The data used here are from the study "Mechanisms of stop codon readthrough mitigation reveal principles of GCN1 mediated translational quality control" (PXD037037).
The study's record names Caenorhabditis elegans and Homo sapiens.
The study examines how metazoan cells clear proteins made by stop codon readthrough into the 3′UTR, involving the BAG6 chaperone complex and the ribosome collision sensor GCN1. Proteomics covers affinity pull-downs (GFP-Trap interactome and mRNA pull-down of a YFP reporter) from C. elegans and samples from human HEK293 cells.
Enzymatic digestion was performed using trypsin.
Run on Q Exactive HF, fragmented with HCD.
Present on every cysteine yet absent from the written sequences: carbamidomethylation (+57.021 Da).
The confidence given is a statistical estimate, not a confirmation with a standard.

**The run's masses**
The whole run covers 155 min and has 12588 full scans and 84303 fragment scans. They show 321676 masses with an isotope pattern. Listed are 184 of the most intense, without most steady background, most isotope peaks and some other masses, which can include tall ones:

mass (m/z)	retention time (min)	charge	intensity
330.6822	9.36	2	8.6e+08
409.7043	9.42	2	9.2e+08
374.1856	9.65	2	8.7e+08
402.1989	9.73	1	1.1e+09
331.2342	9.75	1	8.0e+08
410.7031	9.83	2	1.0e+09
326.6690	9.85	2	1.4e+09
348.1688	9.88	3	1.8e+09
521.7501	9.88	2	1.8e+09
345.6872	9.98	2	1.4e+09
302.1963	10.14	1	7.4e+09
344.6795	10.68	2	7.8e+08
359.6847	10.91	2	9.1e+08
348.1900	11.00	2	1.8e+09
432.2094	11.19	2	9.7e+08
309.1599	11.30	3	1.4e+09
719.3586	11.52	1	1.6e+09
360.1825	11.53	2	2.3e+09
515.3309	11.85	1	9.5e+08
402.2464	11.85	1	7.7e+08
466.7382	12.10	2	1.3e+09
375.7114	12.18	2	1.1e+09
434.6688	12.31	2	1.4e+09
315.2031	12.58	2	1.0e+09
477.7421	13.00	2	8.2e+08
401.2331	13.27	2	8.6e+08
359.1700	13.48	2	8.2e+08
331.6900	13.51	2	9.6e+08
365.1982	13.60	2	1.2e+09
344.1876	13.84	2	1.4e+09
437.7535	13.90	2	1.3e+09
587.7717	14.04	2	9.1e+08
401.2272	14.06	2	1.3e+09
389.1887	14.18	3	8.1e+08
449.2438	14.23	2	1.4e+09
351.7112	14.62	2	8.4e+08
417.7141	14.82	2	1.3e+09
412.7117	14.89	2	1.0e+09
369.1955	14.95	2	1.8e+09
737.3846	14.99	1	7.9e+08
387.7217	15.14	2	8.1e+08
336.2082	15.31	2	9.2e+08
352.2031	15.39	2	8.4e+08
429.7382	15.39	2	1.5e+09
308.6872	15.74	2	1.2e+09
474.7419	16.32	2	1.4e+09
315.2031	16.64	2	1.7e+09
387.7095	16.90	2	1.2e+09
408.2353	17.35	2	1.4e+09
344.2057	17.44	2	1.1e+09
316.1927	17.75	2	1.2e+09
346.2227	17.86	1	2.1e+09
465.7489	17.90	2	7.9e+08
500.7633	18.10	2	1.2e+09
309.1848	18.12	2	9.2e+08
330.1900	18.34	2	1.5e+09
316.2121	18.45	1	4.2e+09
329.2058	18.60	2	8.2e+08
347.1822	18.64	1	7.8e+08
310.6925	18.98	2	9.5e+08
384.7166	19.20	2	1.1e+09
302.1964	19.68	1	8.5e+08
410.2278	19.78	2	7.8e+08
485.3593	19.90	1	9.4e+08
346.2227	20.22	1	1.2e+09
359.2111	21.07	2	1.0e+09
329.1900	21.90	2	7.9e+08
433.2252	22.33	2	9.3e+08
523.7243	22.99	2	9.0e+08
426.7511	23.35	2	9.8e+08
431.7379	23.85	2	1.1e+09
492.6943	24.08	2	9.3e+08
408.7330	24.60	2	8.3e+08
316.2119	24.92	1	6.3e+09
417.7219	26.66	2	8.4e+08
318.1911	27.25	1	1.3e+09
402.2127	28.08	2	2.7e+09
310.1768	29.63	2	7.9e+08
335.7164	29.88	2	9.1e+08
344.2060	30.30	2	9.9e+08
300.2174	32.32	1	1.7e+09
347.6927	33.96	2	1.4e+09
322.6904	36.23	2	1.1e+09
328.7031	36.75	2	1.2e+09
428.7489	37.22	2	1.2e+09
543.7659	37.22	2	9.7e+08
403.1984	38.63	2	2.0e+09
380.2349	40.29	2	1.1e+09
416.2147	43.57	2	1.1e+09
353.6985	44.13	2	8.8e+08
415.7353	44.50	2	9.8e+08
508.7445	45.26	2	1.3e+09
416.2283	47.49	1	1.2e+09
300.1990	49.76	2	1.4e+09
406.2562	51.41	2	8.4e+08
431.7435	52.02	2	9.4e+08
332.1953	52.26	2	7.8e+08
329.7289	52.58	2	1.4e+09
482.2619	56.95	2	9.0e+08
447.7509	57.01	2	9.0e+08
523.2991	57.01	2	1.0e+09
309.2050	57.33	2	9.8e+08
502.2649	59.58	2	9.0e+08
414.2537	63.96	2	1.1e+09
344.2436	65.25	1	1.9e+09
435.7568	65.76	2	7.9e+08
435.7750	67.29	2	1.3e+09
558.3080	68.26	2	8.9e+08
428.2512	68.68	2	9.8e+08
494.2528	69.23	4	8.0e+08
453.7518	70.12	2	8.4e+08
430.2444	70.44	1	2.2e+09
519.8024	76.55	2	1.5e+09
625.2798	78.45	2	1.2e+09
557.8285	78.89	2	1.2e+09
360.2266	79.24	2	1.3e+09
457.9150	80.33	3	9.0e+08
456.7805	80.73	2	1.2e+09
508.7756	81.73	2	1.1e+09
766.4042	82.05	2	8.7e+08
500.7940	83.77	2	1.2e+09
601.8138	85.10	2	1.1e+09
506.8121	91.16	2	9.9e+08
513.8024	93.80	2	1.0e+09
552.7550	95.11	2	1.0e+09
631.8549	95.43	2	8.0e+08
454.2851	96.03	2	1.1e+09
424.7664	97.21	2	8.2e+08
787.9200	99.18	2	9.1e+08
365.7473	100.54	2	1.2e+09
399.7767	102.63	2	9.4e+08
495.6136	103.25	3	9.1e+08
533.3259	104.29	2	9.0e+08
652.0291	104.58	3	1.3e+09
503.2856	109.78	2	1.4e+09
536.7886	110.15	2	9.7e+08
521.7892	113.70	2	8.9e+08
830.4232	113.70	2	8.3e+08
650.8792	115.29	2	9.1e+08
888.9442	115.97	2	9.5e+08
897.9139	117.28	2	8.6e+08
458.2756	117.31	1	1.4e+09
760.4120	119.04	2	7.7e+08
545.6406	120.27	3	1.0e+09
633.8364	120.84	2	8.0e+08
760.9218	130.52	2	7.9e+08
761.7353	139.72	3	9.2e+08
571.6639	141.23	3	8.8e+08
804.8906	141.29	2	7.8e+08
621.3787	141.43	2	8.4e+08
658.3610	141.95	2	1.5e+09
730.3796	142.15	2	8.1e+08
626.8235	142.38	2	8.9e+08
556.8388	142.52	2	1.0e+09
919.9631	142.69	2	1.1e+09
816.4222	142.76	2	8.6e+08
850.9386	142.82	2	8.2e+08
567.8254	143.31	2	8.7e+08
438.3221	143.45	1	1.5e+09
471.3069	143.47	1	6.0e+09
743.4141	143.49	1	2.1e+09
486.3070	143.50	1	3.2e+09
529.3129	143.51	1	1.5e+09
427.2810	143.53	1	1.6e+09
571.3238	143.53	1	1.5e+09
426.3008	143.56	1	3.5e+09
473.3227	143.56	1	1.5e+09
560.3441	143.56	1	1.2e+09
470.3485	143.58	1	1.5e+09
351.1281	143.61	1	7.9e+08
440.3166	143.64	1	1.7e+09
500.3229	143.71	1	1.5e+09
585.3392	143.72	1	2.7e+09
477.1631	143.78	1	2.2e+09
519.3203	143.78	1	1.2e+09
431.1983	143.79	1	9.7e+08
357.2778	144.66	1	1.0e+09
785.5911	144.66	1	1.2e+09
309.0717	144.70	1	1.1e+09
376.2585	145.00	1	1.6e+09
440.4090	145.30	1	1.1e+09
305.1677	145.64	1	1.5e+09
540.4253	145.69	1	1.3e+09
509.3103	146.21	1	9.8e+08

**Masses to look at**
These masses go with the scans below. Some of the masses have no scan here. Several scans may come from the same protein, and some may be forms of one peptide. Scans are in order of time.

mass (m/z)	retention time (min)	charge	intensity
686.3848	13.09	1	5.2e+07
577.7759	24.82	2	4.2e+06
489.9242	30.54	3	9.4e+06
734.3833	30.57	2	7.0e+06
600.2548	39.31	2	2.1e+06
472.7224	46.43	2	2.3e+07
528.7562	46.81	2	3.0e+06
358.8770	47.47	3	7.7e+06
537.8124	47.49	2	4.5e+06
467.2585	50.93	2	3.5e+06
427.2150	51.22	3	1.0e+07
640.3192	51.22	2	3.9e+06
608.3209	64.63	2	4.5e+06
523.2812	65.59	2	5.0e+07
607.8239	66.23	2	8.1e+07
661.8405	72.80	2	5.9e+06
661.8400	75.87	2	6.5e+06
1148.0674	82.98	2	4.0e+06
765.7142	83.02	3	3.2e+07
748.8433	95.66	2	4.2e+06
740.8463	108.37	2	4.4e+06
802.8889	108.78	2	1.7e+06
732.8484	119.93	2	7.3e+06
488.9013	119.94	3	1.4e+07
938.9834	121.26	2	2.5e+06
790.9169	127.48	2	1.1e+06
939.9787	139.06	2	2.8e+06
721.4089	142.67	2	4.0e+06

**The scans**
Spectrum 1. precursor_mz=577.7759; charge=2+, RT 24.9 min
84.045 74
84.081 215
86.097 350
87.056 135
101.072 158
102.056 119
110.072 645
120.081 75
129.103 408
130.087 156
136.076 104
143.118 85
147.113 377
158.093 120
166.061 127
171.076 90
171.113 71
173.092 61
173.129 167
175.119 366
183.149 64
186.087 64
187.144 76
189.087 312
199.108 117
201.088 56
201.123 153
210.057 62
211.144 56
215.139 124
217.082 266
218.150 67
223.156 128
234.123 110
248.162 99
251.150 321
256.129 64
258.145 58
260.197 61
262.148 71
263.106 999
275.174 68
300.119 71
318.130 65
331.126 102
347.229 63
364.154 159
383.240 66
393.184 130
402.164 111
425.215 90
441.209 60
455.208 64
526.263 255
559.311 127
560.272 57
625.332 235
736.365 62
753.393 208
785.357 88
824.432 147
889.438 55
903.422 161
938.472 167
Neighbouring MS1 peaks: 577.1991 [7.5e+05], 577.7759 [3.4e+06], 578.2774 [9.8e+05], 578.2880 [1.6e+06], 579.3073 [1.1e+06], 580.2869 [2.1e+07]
Assigned peaks: 175.119 y1+ | 262.148 y2+ | 425.215 y3+ | 526.263 y4+ | 625.332 y5+ | 753.393 y6+ | 824.432 y7+ | 938.472 y8+ | 217.082 b2+ | 331.126 b3+ | 402.164 b4+ | 158.093 y1-NH3+ | 736.365 y6-NH3+ | 189.087 a2+ | 84.045 imm E-H2O | 87.056 imm N | 101.072 imm Q | 102.056 imm E | 136.076 imm Y
Proposed sequence: SENAQVTYSR (99%)
Protein: Uncharacterized protein (CELE_T27F6.7, O45871)

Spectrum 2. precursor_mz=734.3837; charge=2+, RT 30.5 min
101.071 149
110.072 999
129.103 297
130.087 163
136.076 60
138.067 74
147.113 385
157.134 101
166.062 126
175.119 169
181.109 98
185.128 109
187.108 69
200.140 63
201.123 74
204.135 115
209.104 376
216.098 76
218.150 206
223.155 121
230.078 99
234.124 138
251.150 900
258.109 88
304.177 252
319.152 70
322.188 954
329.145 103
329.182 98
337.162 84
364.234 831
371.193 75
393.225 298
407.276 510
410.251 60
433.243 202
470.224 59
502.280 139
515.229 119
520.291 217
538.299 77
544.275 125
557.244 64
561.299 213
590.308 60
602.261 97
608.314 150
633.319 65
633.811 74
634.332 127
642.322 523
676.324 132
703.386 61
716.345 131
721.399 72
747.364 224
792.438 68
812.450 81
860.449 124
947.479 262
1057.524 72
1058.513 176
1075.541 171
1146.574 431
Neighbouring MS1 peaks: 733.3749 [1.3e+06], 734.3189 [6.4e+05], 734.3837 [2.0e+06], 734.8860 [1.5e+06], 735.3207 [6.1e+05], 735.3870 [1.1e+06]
Assigned peaks: 147.113 y1+ | 218.150 y2+ | 433.243 y4+ | 561.299 y5+ | 676.324 y6+ | 747.364 y7+ | 860.449 y8+ | 947.479 y9+ | 1075.541 y10+ | 1146.574 y11+ | 642.322 y12++ | 185.128 b2+ | 322.188 b3+ | 393.225 b4+ | 608.314 b6+ | 721.399 b7+ | 792.438 b8+ | 129.103 y1-H2O+ | 130.087 y1-NH3+ | 200.140 y2-H2O+ | 201.123 y2-NH3+ | 329.182 y3-NH3+ | 544.275 y5-NH3+ | 1057.524 y10-H2O+ | 1058.513 y10-NH3+ | 633.319 y12-H2O++ | 633.811 y12-NH3++ | 304.177 b3-H2O+ | 590.308 b6-H2O+ | 703.386 b7-H2O+ | 157.134 a2+ | 181.109 int(HA-CO) | 209.104 int(HA) | 216.098 int(QS) | 223.155 int(LH-CO) | 251.150 int(LH) | 337.162 int(HAQ) | 101.071 imm Q | 110.072 imm H
Proposed sequence: ALHAQSIADQSQAK (99%)
Protein: Lamin-1 (lmn-1, Q21443)

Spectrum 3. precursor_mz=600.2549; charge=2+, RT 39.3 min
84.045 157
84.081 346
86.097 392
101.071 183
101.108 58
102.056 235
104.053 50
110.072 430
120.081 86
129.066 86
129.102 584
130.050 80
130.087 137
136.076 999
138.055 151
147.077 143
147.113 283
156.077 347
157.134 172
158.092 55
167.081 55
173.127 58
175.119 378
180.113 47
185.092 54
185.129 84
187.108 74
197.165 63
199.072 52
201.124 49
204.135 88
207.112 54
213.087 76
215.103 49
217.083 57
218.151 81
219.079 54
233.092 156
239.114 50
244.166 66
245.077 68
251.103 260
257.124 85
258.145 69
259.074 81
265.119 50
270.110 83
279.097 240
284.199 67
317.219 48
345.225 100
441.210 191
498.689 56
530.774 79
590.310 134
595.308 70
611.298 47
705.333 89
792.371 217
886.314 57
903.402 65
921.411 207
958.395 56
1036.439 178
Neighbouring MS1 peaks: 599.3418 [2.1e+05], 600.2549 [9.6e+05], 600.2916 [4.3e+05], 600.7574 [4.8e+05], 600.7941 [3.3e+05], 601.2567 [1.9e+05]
Assigned peaks: 175.119 y1+ | 345.225 y3+ | 590.310 y5+ | 705.333 y6+ | 792.371 y7+ | 921.411 y8+ | 1036.439 y9+ | 279.097 b2+ | 158.092 y1-NH3+ | 903.402 y8-H2O+ | 251.103 a2+ | 84.045 imm E-H2O | 102.056 imm E | 104.053 imm M | 136.076 imm Y
Proposed sequence: YDESDNMAVR (99%)
Protein: Probable mitochondrial import inner membrane translocase subunit tin-44 (tin-44, O02161)

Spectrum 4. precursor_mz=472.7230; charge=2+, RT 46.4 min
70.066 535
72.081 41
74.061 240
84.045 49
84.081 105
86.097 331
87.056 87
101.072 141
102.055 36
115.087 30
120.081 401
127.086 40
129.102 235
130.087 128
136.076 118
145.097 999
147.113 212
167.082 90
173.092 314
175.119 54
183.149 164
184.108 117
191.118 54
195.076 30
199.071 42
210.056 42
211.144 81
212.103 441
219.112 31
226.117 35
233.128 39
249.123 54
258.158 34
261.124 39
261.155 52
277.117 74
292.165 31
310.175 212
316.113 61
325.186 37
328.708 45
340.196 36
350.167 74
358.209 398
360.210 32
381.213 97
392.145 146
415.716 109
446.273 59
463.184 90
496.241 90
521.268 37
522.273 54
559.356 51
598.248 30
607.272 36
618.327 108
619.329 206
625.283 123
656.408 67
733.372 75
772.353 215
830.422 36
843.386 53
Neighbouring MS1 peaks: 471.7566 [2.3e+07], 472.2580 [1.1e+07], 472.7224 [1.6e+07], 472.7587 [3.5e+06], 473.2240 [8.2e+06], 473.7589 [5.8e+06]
Assigned peaks: 147.113 y1+ | 310.175 y2+ | 381.213 y3+ | 496.241 y4+ | 625.283 y5+ | 772.353 y6+ | 843.386 y7+ | 173.092 b2+ | 129.102 y1-H2O+ | 130.087 y1-NH3+ | 607.272 y5-H2O+ | 74.061 a1+ | 145.097 a2+ | 292.165 a3+ | 191.118 int(AF-CO) | 219.112 int(AF) | 249.123 int(FE-CO) | 277.117 int(FE) | 316.113 int(EDA) | 392.145 int(FED) | 463.184 int(AFED) | 84.045 imm E-H2O | 84.081 imm K-NH3 | 102.055 imm E | 120.081 imm F | 136.076 imm Y
Proposed sequence: TAFEDAYK (99%)
Protein: Lamin-1 (lmn-1, Q21443)

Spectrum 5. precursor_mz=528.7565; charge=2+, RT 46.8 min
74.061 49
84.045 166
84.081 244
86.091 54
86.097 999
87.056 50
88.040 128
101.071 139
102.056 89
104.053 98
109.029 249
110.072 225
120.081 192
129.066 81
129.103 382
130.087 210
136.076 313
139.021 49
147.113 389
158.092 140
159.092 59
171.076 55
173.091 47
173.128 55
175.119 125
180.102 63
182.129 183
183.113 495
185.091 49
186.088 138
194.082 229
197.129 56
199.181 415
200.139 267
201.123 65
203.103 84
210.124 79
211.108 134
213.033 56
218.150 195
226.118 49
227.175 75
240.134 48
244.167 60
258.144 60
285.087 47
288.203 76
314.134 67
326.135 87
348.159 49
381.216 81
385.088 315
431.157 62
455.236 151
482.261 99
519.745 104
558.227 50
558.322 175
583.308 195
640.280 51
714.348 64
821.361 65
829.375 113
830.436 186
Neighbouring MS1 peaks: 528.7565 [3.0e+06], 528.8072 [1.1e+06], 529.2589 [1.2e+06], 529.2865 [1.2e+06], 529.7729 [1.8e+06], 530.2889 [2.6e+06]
Assigned peaks: 147.113 y1+ | 218.150 y2+ | 381.216 y3+ | 482.261 y4+ | 583.308 y5+ | 714.348 y6+ | 829.375 y7+ | 129.103 y1-H2O+ | 130.087 y1-NH3+ | 201.123 y2-NH3+ | 210.124 b2-H2O+ | 211.108 b2-NH3+ | 326.135 b3-NH3+ | 558.227 b5-NH3+ | 101.071 a1+ | 200.139 a2+ | 519.745 parent-H2O++ | 74.061 imm T | 84.045 imm Q-NH3 | 84.081 imm K-NH3 | 88.040 imm D | 104.053 imm M | 136.076 imm Y
Proposed sequence: QVDMTTYAK (99%)
Protein: Lamin-1 (lmn-1, Q21443)

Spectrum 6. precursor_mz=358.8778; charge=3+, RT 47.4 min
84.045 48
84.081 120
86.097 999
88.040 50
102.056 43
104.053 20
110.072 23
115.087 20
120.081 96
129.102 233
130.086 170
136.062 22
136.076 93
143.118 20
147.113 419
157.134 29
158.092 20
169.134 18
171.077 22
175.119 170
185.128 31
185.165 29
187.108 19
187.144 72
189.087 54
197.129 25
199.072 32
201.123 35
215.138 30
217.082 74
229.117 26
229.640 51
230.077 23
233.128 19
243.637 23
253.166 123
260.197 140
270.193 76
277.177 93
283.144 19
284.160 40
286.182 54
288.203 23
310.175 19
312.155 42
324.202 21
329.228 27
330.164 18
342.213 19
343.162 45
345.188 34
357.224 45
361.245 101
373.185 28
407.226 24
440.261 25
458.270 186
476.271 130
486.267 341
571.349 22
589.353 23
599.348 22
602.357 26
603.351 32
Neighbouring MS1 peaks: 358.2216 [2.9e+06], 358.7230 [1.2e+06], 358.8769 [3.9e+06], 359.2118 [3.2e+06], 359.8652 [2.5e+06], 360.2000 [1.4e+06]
Assigned peaks: 147.113 y1+ | 260.197 y2+ | 361.245 y3+ | 476.271 y4+ | 589.353 y5+ | 270.193 b2+ | 357.224 b3+ | 486.267 b4+ | 243.637 b4++ | 599.348 b5+ | 129.102 y1-H2O+ | 130.086 y1-NH3+ | 571.349 y5-H2O+ | 253.166 b2-NH3+ | 329.228 a3+ | 458.270 a4+ | 187.144 int(TL-CO) | 189.087 int(SE-CO) | 197.129 int(TL-H2O) | 199.072 int(SE-H2O) | 201.123 int(LD-CO) | 215.138 int(TL) | 217.082 int(SE) | 229.117 int(LD) | 312.155 int(SEL-H2O) | 330.164 int(SEL) | 373.185 int(RSE) | 84.045 imm E-H2O | 84.081 imm K-NH3 | 86.097 imm L/I | 88.040 imm D | 102.056 imm E
Proposed sequence: LRSELDTLK (99%)
Protein: Lamin-1 (lmn-1, Q21443)

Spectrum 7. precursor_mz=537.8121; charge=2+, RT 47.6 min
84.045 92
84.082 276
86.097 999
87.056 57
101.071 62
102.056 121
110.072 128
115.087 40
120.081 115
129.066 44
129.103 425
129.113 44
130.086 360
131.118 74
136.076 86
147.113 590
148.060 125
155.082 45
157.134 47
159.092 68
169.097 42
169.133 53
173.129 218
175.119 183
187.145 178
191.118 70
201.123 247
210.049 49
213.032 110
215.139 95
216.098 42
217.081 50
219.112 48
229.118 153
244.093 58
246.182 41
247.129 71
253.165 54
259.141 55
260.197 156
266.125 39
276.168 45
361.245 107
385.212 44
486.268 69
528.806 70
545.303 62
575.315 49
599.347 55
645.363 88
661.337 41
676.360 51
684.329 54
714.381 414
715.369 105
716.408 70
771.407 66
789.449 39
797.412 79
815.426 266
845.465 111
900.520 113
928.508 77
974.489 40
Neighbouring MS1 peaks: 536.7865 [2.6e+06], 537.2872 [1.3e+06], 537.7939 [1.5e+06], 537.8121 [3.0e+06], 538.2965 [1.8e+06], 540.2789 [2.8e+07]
Same neutral mass as scan 6, in a different charge state and at about the same time. Recurring here: scan 6's b4+, b5+, y1+, y2+ and y3+.
Assigned peaks: 147.113 y1+ | 260.197 y2+ | 361.245 y3+ | 486.268 b4+ | 599.347 b5+ | 714.381 b6+ | 815.426 b7+ | 928.508 b8+ | 129.103 y1-H2O+ | 130.086 y1-NH3+ | 253.165 b2-NH3+ | 797.412 b7-H2O+ | 900.520 a8+ | 528.806 parent-H2O++ | 187.145 int(TL-CO) | 201.123 int(LD-CO) | 215.139 int(TL) | 217.081 int(SE) | 229.118 int(LD) | 84.045 imm E-H2O | 84.082 imm K-NH3 | 86.097 imm L/I | 102.056 imm E | 129.113 imm R
Proposed sequence: LRSELDTLK (98%)
Protein: Lamin-1 (lmn-1, Q21443)

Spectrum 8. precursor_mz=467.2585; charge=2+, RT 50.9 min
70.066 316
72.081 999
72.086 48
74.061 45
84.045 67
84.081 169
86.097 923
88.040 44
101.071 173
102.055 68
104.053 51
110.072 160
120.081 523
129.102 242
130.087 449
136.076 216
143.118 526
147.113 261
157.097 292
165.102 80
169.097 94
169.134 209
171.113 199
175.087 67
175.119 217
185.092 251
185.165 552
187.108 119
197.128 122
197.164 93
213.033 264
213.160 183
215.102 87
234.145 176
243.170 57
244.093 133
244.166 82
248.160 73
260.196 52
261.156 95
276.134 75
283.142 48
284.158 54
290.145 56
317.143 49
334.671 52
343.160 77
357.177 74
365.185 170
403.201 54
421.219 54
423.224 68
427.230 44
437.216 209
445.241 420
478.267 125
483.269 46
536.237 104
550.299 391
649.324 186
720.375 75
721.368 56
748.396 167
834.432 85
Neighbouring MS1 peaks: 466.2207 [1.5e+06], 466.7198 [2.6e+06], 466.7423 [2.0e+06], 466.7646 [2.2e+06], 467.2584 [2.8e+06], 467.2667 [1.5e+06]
Assigned peaks: 147.113 y1+ | 234.145 y2+ | 365.185 y3+ | 478.267 y4+ | 834.432 y7+ | 215.102 b2+ | 343.160 b3+ | 129.102 y1-H2O+ | 130.087 y1-NH3+ | 187.108 a2+ | 357.177 int(DQI) | 72.081 imm V | 84.045 imm Q-NH3 | 84.081 imm K-NH3 | 86.097 imm L/I | 88.040 imm D | 101.071 imm Q | 104.053 imm M
Proposed sequence: VDQIIMSK (99%)
Protein: T-complex protein 1 subunit theta (cct-8, Q9N358)

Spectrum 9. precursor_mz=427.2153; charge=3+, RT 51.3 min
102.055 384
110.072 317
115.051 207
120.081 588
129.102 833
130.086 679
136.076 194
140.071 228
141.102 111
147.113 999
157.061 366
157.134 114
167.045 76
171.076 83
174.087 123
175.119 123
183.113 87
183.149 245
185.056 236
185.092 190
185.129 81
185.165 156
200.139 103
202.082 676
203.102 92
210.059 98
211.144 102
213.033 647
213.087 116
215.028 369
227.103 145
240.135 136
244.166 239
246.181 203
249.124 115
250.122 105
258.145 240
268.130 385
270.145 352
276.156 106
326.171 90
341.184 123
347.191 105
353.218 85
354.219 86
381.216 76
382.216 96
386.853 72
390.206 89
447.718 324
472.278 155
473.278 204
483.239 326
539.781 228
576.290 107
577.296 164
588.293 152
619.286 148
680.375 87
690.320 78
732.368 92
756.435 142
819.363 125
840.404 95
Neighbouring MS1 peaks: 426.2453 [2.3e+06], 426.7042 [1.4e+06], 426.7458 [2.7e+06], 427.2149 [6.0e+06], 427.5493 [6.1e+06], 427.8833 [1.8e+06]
Assigned peaks: 147.113 y1+ | 276.156 y2+ | 347.191 y3+ | 390.206 y6++ | 447.718 y7++ | 483.239 y8++ | 539.781 y9++ | 202.082 b2+ | 129.102 y1-H2O+ | 130.086 y1-NH3+ | 258.145 y2-H2O+ | 588.293 y10-NH3++ | 185.056 b2-NH3+ | 174.087 a2+ | 102.055 imm E | 120.081 imm F
Proposed sequence: SNLADRFEAEK (99%)
Protein: Lamin-1 (lmn-1, Q21443)

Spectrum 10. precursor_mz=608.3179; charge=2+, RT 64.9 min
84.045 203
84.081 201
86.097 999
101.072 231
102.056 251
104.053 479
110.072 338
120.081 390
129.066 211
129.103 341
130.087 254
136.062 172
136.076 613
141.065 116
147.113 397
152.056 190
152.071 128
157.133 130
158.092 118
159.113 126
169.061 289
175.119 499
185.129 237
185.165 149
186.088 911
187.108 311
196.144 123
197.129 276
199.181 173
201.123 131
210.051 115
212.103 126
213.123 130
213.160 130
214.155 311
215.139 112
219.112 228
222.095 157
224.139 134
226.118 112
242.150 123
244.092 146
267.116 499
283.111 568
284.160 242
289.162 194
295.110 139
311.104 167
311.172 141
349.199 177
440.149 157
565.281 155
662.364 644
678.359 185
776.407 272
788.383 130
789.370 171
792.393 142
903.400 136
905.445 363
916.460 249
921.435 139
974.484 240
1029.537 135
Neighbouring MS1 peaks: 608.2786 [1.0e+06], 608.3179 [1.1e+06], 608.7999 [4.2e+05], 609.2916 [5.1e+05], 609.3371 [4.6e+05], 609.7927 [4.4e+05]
Assigned peaks: none made
Proposed sequence: unassigned

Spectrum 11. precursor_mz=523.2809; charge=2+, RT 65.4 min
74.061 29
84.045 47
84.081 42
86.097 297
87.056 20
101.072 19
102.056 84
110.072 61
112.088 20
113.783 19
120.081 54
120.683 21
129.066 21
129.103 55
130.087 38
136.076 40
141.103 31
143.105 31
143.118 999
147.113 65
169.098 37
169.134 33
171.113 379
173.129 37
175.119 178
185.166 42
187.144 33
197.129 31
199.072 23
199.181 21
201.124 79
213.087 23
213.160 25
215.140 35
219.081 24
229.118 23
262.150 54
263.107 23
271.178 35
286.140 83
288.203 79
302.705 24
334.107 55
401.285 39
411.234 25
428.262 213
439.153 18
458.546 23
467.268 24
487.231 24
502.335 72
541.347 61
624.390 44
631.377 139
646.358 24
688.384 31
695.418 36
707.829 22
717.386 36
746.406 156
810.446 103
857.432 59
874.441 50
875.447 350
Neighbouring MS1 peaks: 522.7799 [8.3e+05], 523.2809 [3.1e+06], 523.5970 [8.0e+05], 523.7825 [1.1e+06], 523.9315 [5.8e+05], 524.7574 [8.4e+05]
Assigned peaks: 175.119 y1+ | 288.203 y2+ | 401.285 y3+ | 502.335 y4+ | 631.377 y5+ | 746.406 y6+ | 875.447 y7+ | 171.113 b2+ | 271.178 y2-NH3+ | 857.432 y7-H2O+ | 143.118 a2+ | 187.144 int(TL-CO) | 197.129 int(TL-H2O) | 201.124 int(VE-CO) | 215.140 int(TL) | 229.118 int(VE) | 74.061 imm T | 84.045 imm E-H2O | 86.097 imm L/I | 102.056 imm E | 112.088 imm R-NH3
Proposed sequence: AVEDETLLR (99%)
Protein: Lamin-1 (lmn-1, Q21443)

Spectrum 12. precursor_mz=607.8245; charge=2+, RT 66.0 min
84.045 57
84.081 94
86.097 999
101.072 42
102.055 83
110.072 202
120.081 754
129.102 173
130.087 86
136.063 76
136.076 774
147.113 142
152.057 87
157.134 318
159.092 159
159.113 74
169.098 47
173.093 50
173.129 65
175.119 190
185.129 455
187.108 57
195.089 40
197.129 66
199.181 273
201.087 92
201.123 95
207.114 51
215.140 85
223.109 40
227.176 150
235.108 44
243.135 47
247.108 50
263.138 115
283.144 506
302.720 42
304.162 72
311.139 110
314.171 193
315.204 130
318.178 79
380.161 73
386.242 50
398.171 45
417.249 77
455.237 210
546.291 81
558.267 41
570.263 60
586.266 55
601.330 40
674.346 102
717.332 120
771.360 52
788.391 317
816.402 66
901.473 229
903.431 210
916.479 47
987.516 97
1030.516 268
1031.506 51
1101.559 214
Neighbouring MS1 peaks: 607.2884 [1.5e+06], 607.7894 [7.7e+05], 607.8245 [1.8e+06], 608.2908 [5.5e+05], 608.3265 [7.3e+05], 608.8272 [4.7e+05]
Assigned peaks: 175.119 y1+ | 304.162 y2+ | 417.249 y3+ | 546.291 y4+ | 674.346 y5+ | 788.391 y6+ | 901.473 y7+ | 1030.516 y8+ | 1101.559 y9+ | 185.129 b2+ | 314.171 b3+ | 771.360 y6-NH3+ | 157.134 a2+ | 84.045 imm E-H2O | 86.097 imm L/I | 101.072 imm Q | 102.055 imm E
Proposed sequence: IAELNQEIER (99%)
Protein: Lamin-1 (lmn-1, Q21443)
Apparently also in the isolation window: FYSVFDHGNK, charge 2, m/z 607.29; its peaks: 147.113 y1+ | 311.139 b2+ | 318.178 y3+ | 398.171 b3+ | 455.237 y4+ | 570.263 y5+ | 717.332 y6+ | 816.402 y7+ | 903.431 y8+

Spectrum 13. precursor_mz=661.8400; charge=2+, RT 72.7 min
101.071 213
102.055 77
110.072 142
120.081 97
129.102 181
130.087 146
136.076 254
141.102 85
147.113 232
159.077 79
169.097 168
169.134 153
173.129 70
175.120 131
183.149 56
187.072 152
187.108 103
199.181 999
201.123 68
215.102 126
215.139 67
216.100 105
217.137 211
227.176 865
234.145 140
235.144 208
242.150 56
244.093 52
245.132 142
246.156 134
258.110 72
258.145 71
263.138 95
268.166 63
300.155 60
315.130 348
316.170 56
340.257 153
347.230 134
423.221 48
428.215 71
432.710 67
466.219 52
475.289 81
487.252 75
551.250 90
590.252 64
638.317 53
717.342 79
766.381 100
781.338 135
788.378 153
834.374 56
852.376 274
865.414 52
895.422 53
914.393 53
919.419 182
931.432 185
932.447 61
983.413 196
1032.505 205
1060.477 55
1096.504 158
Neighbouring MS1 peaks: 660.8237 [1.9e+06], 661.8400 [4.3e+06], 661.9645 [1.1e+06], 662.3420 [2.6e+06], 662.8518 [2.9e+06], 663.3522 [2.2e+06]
Assigned peaks: 147.113 y1+ | 551.250 y4+ | 781.338 y6+ | 852.376 y7+ | 983.413 y8+ | 1096.504 y9+ | 227.176 b2+ | 340.257 b3+ | 129.102 y1-H2O+ | 130.087 y1-NH3+ | 258.145 y2-H2O+ | 487.252 y4-CH4SO+ | 717.342 y6-CH4SO+ | 788.378 y7-CH4SO+ | 834.374 y7-H2O+ | 919.419 y8-CH4SO+ | 1032.505 y9-CH4SO+ | 199.181 a2+ | 316.170 int(IMA) | 101.071 imm Q | 102.055 imm E
Proposed sequence: IIIMATEM(+15.99)QEK (99%)
Protein: T-complex protein 1 subunit theta (cct-8, Q9N358)

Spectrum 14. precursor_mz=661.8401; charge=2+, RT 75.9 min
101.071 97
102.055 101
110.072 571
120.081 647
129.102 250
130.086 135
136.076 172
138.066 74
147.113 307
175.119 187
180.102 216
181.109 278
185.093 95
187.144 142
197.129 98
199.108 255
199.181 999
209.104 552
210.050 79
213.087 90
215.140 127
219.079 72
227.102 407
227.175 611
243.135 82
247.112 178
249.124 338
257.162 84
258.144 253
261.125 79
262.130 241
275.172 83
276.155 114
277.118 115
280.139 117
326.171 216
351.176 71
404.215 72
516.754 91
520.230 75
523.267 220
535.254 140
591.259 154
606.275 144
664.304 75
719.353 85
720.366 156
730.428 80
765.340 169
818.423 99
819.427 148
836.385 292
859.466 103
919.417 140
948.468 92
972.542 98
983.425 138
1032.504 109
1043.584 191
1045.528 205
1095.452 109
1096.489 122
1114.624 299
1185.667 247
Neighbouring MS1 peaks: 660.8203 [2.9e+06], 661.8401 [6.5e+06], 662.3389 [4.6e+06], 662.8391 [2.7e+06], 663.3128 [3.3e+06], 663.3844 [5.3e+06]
Same precursor as scan 13, but 3 min later. A modification may sit on another residue here, which would move the fragments between the two sites. The peaks in common include that scan's b2+, y1+, y8+ and y9+.
Assigned peaks: 147.113 y1+ | 276.155 y2+ | 404.215 y3+ | 535.254 y4+ | 664.304 y5+ | 765.340 y6+ | 836.385 y7+ | 983.425 y8+ | 1096.489 y9+ | 227.175 b2+ | 129.102 y1-H2O+ | 130.086 y1-NH3+ | 258.144 y2-H2O+ | 919.417 y8-CH4SO+ | 1032.504 y9-CH4SO+ | 199.181 a2+ | 101.071 imm Q | 102.055 imm E
Proposed sequence: IIIM(+15.99)ATEMQEK (99%)
Protein: T-complex protein 1 subunit theta (cct-8, Q9N358)

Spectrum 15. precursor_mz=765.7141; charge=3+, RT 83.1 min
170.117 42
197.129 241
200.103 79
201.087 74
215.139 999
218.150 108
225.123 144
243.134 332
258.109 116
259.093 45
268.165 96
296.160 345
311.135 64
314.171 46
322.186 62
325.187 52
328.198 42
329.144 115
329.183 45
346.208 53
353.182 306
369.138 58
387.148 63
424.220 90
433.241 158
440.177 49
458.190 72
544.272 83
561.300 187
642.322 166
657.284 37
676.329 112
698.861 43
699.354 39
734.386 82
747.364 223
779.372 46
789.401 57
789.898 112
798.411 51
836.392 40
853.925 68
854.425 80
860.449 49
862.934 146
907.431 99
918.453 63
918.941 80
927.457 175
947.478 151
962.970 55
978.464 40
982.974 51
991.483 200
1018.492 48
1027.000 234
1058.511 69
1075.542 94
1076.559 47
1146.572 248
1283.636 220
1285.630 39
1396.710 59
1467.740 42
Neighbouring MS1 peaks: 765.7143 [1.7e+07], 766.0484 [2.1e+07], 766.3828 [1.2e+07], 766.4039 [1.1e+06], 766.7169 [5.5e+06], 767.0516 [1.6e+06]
Against scan 2, this peptide measures about 827.37 Da heavier. Shared peaks include that scan's y5+, y6+, y7+, y8+, y9+, y10+, y11+ and y12++.
Assigned peaks: 218.150 y2+ | 346.208 y3+ | 433.241 y4+ | 561.300 y5+ | 676.329 y6+ | 747.364 y7+ | 860.449 y8+ | 947.478 y9+ | 1075.542 y10+ | 1146.572 y11+ | 1283.636 y12+ | 642.322 y12++ | 1396.710 y13+ | 698.861 y13++ | 1467.740 y14+ | 734.386 y14++ | 798.411 y15++ | 862.934 y16++ | 927.457 y17++ | 962.970 y18++ | 991.483 y19++ | 1027.000 y20++ | 243.134 b2+ | 314.171 b3+ | 328.198 y3-H2O+ | 329.183 y3-NH3+ | 544.272 y5-NH3+ | 1058.511 y10-NH3+ | 789.401 y15-H2O++ | 789.898 y15-NH3++ | 853.925 y16-H2O++ | 854.425 y16-NH3++ | 918.453 y17-H2O++ | 918.941 y17-NH3++ | 982.974 y19-NH3++ | 1018.492 y20-NH3++ | 225.123 b2-H2O+ | 296.160 b3-H2O+ | 353.182 b4-H2O+ | 424.220 b5-H2O+ | 215.139 a2+ | 200.103 int(QA) | 201.087 int(AE) | 258.109 int(EQ) | 259.093 int(EE) | 311.135 int(EQA-H2O) | 322.186 int(ALH) | 329.144 int(EQA) | 369.138 int(EEQ-H2O) | 387.148 int(EEQ) | 458.190 int(AEEQ)
Proposed sequence: ELAGAEEQALHAQSIADQSQAK (99%)
Protein: Lamin-1 (lmn-1, Q21443)

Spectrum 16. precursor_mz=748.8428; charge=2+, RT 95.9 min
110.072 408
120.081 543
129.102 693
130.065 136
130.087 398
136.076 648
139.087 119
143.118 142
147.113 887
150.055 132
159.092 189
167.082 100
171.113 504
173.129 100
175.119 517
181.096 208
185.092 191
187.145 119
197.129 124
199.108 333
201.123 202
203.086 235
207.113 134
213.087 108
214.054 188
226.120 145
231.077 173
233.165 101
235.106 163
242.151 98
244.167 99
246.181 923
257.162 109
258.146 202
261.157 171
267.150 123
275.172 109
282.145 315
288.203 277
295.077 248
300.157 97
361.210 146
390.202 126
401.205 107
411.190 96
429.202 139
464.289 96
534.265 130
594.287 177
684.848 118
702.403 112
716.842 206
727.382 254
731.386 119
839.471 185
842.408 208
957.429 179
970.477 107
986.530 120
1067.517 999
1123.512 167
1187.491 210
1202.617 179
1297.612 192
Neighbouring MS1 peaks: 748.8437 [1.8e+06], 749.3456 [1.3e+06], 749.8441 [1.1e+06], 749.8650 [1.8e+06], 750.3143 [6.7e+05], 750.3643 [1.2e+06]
Assigned peaks: 147.113 y1+ | 246.181 y2+ | 361.210 y3+ | 702.403 y6+ | 839.471 y7+ | 986.530 y8+ | 1202.617 y10+ | 295.077 b2+ | 129.102 y1-H2O+ | 130.087 y1-NH3+ | 716.842 parent-CH4SO++ | 110.072 imm H | 120.081 imm F
Proposed sequence: M(+15.99)M(+15.99)SEFHDLLDVK (99%)
Protein: Lamin-1 (lmn-1, Q21443)

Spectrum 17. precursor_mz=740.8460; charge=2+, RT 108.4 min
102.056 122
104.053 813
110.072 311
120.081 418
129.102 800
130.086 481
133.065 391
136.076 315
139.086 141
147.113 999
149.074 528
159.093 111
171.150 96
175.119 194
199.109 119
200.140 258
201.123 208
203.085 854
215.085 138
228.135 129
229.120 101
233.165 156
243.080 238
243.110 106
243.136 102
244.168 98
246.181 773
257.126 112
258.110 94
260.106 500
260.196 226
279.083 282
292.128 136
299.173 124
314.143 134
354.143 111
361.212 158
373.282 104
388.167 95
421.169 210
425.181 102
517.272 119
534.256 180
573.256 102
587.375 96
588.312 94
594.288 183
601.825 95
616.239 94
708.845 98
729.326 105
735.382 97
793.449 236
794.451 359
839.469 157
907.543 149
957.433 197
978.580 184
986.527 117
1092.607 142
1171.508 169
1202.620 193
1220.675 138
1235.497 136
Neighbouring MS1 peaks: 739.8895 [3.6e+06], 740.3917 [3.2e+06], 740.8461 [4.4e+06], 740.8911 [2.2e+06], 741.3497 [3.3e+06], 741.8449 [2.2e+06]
Against scan 16, the neutral mass is about 15.99 Da lighter. The peaks in common include scan 16's y1+, y2+, y3+, y7+, y8+ and y10+. Moved by the same mass: scan 16's b2+ to 279.083.
Assigned peaks: 147.113 y1+ | 246.181 y2+ | 361.212 y3+ | 587.375 y5+ | 839.469 y7+ | 986.527 y8+ | 1202.620 y10+ | 279.083 b2+ | 1235.497 b10+ | 129.102 y1-H2O+ | 130.086 y1-NH3+ | 215.085 b2-CH4SO+ | 1171.508 b10-CH4SO+ | 708.845 parent-CH4SO++ | 102.056 imm E | 104.053 imm M | 110.072 imm H | 120.081 imm F
Proposed sequence: M(+15.99)MSEFHDLLDVK (70%); else MM(+15.99)SEFHDLLDVK (30%)
Protein: Lamin-1 (lmn-1, Q21443)

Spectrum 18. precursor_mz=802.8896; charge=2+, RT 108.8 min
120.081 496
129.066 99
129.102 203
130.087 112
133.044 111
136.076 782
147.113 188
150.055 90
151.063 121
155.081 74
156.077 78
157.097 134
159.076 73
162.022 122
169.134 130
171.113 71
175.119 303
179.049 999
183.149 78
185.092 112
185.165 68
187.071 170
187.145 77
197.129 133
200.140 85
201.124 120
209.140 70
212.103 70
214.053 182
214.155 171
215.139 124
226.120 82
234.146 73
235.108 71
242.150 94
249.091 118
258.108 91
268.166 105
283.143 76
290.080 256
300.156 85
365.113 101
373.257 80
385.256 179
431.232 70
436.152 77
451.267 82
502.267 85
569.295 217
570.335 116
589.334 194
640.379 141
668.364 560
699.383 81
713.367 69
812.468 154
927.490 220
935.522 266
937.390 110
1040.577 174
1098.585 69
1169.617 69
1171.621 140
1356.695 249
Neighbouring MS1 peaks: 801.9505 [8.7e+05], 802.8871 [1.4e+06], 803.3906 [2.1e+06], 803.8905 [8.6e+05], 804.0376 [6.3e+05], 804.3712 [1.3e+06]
Assigned peaks: 175.119 y1+ | 385.256 y3+ | 570.335 y5+ | 699.383 y6+ | 812.468 y7+ | 927.490 y8+ | 1040.577 y9+ | 1171.621 y10+ | 1356.695 y13+ | 249.091 b2+ | 185.092 b2-CH4SO+
Proposed sequence: TM(+15.99)GGAMLDLEGQPLR (90%)
Protein: Putative inositol monophosphatase 3 (gpap-1, Q5ZEQ3)

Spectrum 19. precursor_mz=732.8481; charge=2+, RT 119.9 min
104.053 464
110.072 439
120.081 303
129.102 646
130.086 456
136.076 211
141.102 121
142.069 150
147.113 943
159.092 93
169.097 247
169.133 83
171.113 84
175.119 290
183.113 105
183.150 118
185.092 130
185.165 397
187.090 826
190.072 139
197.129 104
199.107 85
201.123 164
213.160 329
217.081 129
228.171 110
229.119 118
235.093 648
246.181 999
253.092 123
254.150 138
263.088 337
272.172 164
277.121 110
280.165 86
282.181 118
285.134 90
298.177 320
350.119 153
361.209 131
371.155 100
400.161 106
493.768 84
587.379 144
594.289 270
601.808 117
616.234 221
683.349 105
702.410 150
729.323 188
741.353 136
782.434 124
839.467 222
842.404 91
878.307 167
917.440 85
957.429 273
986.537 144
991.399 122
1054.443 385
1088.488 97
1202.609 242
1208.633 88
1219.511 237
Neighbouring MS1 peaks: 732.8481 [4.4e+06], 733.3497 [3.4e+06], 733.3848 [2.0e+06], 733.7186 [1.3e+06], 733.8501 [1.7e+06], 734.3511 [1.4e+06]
Relative to scan 16, this peptide measures about 31.99 Da lighter. The peaks in common include scan 16's y1+, y2+, y3+, y6+, y7+, y8+ and y10+. Shifted by that mass: that scan's b2+ to 263.088.
Assigned peaks: 147.113 y1+ | 246.181 y2+ | 361.209 y3+ | 587.379 y5+ | 702.410 y6+ | 839.467 y7+ | 986.537 y8+ | 493.768 y8++ | 1202.609 y10+ | 601.808 y10++ | 263.088 b2+ | 350.119 b3+ | 878.307 b7+ | 991.399 b8+ | 1219.511 b10+ | 129.102 y1-H2O+ | 130.086 y1-NH3+ | 228.171 y2-H2O+ | 235.093 a2+ | 201.123 int(DL-CO) | 217.081 int(SE) | 229.119 int(DL) | 253.092 int(HD) | 277.121 int(EF) | 285.134 int(FH) | 400.161 int(FHD) | 104.053 imm M | 110.072 imm H | 120.081 imm F
Proposed sequence: MMSEFHDLLDVK (99%)
Protein: Lamin-1 (lmn-1, Q21443)

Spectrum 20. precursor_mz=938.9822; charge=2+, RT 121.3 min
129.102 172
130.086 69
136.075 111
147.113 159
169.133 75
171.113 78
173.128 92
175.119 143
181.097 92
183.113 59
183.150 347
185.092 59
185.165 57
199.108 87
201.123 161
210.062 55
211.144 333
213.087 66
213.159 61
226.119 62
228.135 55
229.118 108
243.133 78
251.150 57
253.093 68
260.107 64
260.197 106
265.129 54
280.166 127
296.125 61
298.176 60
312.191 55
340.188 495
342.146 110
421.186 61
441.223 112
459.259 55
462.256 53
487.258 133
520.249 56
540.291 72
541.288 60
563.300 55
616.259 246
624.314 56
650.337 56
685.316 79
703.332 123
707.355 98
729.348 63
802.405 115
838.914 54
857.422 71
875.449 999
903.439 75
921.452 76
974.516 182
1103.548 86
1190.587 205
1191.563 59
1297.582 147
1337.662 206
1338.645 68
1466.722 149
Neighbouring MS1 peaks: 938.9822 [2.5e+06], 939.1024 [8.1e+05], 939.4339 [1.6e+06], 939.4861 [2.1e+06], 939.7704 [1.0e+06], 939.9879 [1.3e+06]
Assigned peaks: 147.113 y1+ | 260.197 y2+ | 462.256 y4+ | 563.300 y5+ | 650.337 y6+ | 707.355 y7+ | 875.449 y9+ | 974.516 y10+ | 1103.548 y11+ | 1190.587 y12+ | 1337.662 y13+ | 1466.722 y14+ | 838.914 y16++ | 201.123 b2+ | 298.176 b3+ | 903.439 b8+ | 129.102 y1-H2O+ | 130.086 y1-NH3+ | 857.422 y9-H2O+ | 183.113 b2-H2O+ | 280.166 b3-H2O+ | 173.128 a2+ | 171.113 int(TP-CO) | 181.097 int(TP-H2O) | 183.150 int(PL-CO) | 199.108 int(TP) | 211.144 int(PL) | 226.119 int(PAG) | 229.118 int(EV) | 243.133 int(LE) | 312.191 int(TPL) | 340.188 int(PLE) | 487.258 int(PLEF) | 703.332 int(PLEFSE)
Proposed sequence: VTPLEFSEVPAGSTSDIK (99%)
Protein: Matrix metalloproteinase-C (zmp-3, G5EBU3)

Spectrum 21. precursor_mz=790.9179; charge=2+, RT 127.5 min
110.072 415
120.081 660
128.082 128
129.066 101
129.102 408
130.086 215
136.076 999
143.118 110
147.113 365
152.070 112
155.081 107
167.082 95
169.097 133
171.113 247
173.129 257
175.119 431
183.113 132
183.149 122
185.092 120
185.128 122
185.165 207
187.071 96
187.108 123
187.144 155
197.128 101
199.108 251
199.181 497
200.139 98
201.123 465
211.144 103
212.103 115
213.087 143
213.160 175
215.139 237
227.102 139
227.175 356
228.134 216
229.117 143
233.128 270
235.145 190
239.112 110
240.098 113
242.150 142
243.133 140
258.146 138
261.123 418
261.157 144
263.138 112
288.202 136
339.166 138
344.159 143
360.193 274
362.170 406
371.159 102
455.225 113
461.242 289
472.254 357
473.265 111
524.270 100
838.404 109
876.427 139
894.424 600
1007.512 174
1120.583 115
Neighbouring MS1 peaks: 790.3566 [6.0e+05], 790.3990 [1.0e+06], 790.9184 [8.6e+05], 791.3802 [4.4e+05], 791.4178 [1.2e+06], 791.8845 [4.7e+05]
Assigned peaks: 147.113 y1+ | 524.270 y4+ | 894.424 y8+ | 1007.512 y9+ | 1120.583 y10+ | 199.108 b2+ | 362.170 b3+ | 461.242 b4+ | 129.102 y1-H2O+ | 130.086 y1-NH3+ | 258.146 y2-H2O+ | 876.427 y8-H2O+ | 344.159 b3-H2O+ | 171.113 a2+ | 360.193 int(PYV) | 371.159 int(PASD) | 120.081 imm F | 136.076 imm Y
Proposed sequence: TPYVILPASDTFEK (99%)
Protein: pantothenate kinase (pnk-1, H2KYP7)

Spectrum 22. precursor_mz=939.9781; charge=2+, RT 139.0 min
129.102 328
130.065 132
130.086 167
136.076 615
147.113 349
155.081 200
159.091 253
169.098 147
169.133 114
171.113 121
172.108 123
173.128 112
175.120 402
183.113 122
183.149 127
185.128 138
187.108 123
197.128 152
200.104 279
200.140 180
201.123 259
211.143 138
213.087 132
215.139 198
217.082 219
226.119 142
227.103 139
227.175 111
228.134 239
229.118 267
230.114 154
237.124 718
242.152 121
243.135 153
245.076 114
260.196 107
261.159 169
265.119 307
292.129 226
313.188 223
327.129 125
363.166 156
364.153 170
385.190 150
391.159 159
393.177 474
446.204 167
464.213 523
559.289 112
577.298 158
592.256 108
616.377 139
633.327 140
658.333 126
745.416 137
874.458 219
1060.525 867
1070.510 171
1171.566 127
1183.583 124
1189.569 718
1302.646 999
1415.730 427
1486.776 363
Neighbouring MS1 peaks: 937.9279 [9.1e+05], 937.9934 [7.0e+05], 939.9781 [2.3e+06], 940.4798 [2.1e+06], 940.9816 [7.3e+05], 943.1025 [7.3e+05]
Assigned peaks: 616.377 y5+ | 745.416 y6+ | 874.458 y7+ | 1060.525 y9+ | 1189.569 y10+ | 1302.646 y11+ | 1415.730 y12+ | 1486.776 y13+ | 265.119 b2+ | 393.177 b3+ | 464.213 b4+ | 577.298 b5+ | 215.139 y2-H2O+ | 1171.566 y10-H2O+ | 446.204 b4-H2O+ | 559.289 b5-H2O+ | 237.124 a2+ | 172.108 int(QA-CO) | 185.128 int(AL) | 200.104 int(QA) | 200.140 int(LN-CO) | 227.175 int(LL) | 228.134 int(LN) | 243.135 int(LE) | 292.129 int(YQ) | 313.188 int(QAL) | 363.166 int(YQA) | 136.076 imm Y
Proposed sequence: TYQALLEGEEERLNLT (99%)
Protein: Lamin-1 (lmn-1, Q21443)

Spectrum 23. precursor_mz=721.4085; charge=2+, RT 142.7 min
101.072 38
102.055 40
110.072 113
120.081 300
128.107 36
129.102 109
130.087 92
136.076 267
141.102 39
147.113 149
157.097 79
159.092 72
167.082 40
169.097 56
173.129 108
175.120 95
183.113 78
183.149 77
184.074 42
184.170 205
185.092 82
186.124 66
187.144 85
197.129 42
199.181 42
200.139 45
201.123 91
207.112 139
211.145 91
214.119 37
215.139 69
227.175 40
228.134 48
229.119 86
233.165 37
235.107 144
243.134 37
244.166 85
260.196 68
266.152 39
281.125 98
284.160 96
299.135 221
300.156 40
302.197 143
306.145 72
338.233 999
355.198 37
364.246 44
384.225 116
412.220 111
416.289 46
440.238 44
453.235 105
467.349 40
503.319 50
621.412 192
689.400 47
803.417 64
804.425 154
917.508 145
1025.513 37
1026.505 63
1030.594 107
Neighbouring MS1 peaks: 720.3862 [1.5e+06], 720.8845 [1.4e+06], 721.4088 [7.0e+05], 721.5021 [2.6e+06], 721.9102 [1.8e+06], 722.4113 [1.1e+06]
Assigned peaks: 147.113 y1+ | 260.196 y2+ | 416.289 y4+ | 503.319 y5+ | 689.400 y6+ | 804.425 y7+ | 917.508 y8+ | 1030.594 y9+ | 185.092 b2+ | 299.135 b3+ | 412.220 b4+ | 129.102 y1-H2O+ | 130.087 y1-NH3+ | 167.082 b2-H2O+ | 281.125 b3-H2O+ | 157.097 a2+ | 384.225 a4+ | 159.092 imm W
Proposed sequence: PSNILLDWSGVIK (99%)
Protein: Dual specificity mitogen-activated protein kinase kinase mek-1 (mek-1, Q21307)

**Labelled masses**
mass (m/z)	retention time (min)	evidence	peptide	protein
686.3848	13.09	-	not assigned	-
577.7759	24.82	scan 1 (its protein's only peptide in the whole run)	SENAQVTYSR	Uncharacterized protein (O45871) (rests on one peptide)
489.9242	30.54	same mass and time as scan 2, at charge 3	ALHAQSIADQSQAK	lmn-1
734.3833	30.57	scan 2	ALHAQSIADQSQAK	lmn-1
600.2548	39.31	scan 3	YDESDNMAVR	tin-44
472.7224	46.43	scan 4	TAFEDAYK	lmn-1
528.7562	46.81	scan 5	QVDMTTYAK	lmn-1
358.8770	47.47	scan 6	LRSELDTLK	lmn-1
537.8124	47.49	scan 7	LRSELDTLK	lmn-1
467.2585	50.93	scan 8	VDQIIMSK	cct-8
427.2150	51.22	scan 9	SNLADRFEAEK	lmn-1
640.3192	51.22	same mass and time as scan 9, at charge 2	SNLADRFEAEK	lmn-1
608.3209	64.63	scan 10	not assigned	-
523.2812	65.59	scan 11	AVEDETLLR	lmn-1
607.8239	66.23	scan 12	IAELNQEIER	lmn-1
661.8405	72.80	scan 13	IIIMATEM(+15.99)QEK	cct-8
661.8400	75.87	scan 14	IIIM(+15.99)ATEMQEK	cct-8
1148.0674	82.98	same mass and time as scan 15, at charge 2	ELAGAEEQALHAQSIADQSQAK	lmn-1
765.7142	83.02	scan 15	ELAGAEEQALHAQSIADQSQAK	lmn-1
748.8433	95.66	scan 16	M(+15.99)M(+15.99)SEFHDLLDVK	lmn-1
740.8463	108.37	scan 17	M(+15.99)MSEFHDLLDVK (site uncertain)	lmn-1
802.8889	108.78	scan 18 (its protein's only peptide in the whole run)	TM(+15.99)GGAMLDLEGQPLR	gpap-1 (rests on one peptide)
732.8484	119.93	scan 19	MMSEFHDLLDVK	lmn-1
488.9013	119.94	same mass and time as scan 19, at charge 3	MMSEFHDLLDVK	lmn-1
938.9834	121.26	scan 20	VTPLEFSEVPAGSTSDIK	zmp-3
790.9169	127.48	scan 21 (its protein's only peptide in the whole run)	TPYVILPASDTFEK	pnk-1 (rests on one peptide)
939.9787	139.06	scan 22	TYQALLEGEEERLNLT	lmn-1
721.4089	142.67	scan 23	PSNILLDWSGVIK	mek-1

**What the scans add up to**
- Scans 2, 4, 5, 6, 7, 9, 11, 12, 15, 16, 17, 19 and 22: 10 peptides of Lamin-1 (lmn-1, Q21443). These scans cover residues 89-99, 140-161, 196-204, 237-245, 275-282, 323-331, 345-366 and 375-390 of its 566 residues.
- Scans 8, 13 and 14: 2 peptides of T-complex protein 1 subunit theta (cct-8, Q9N358). These scans cover residues 84-94 and 519-526 of its 548 residues.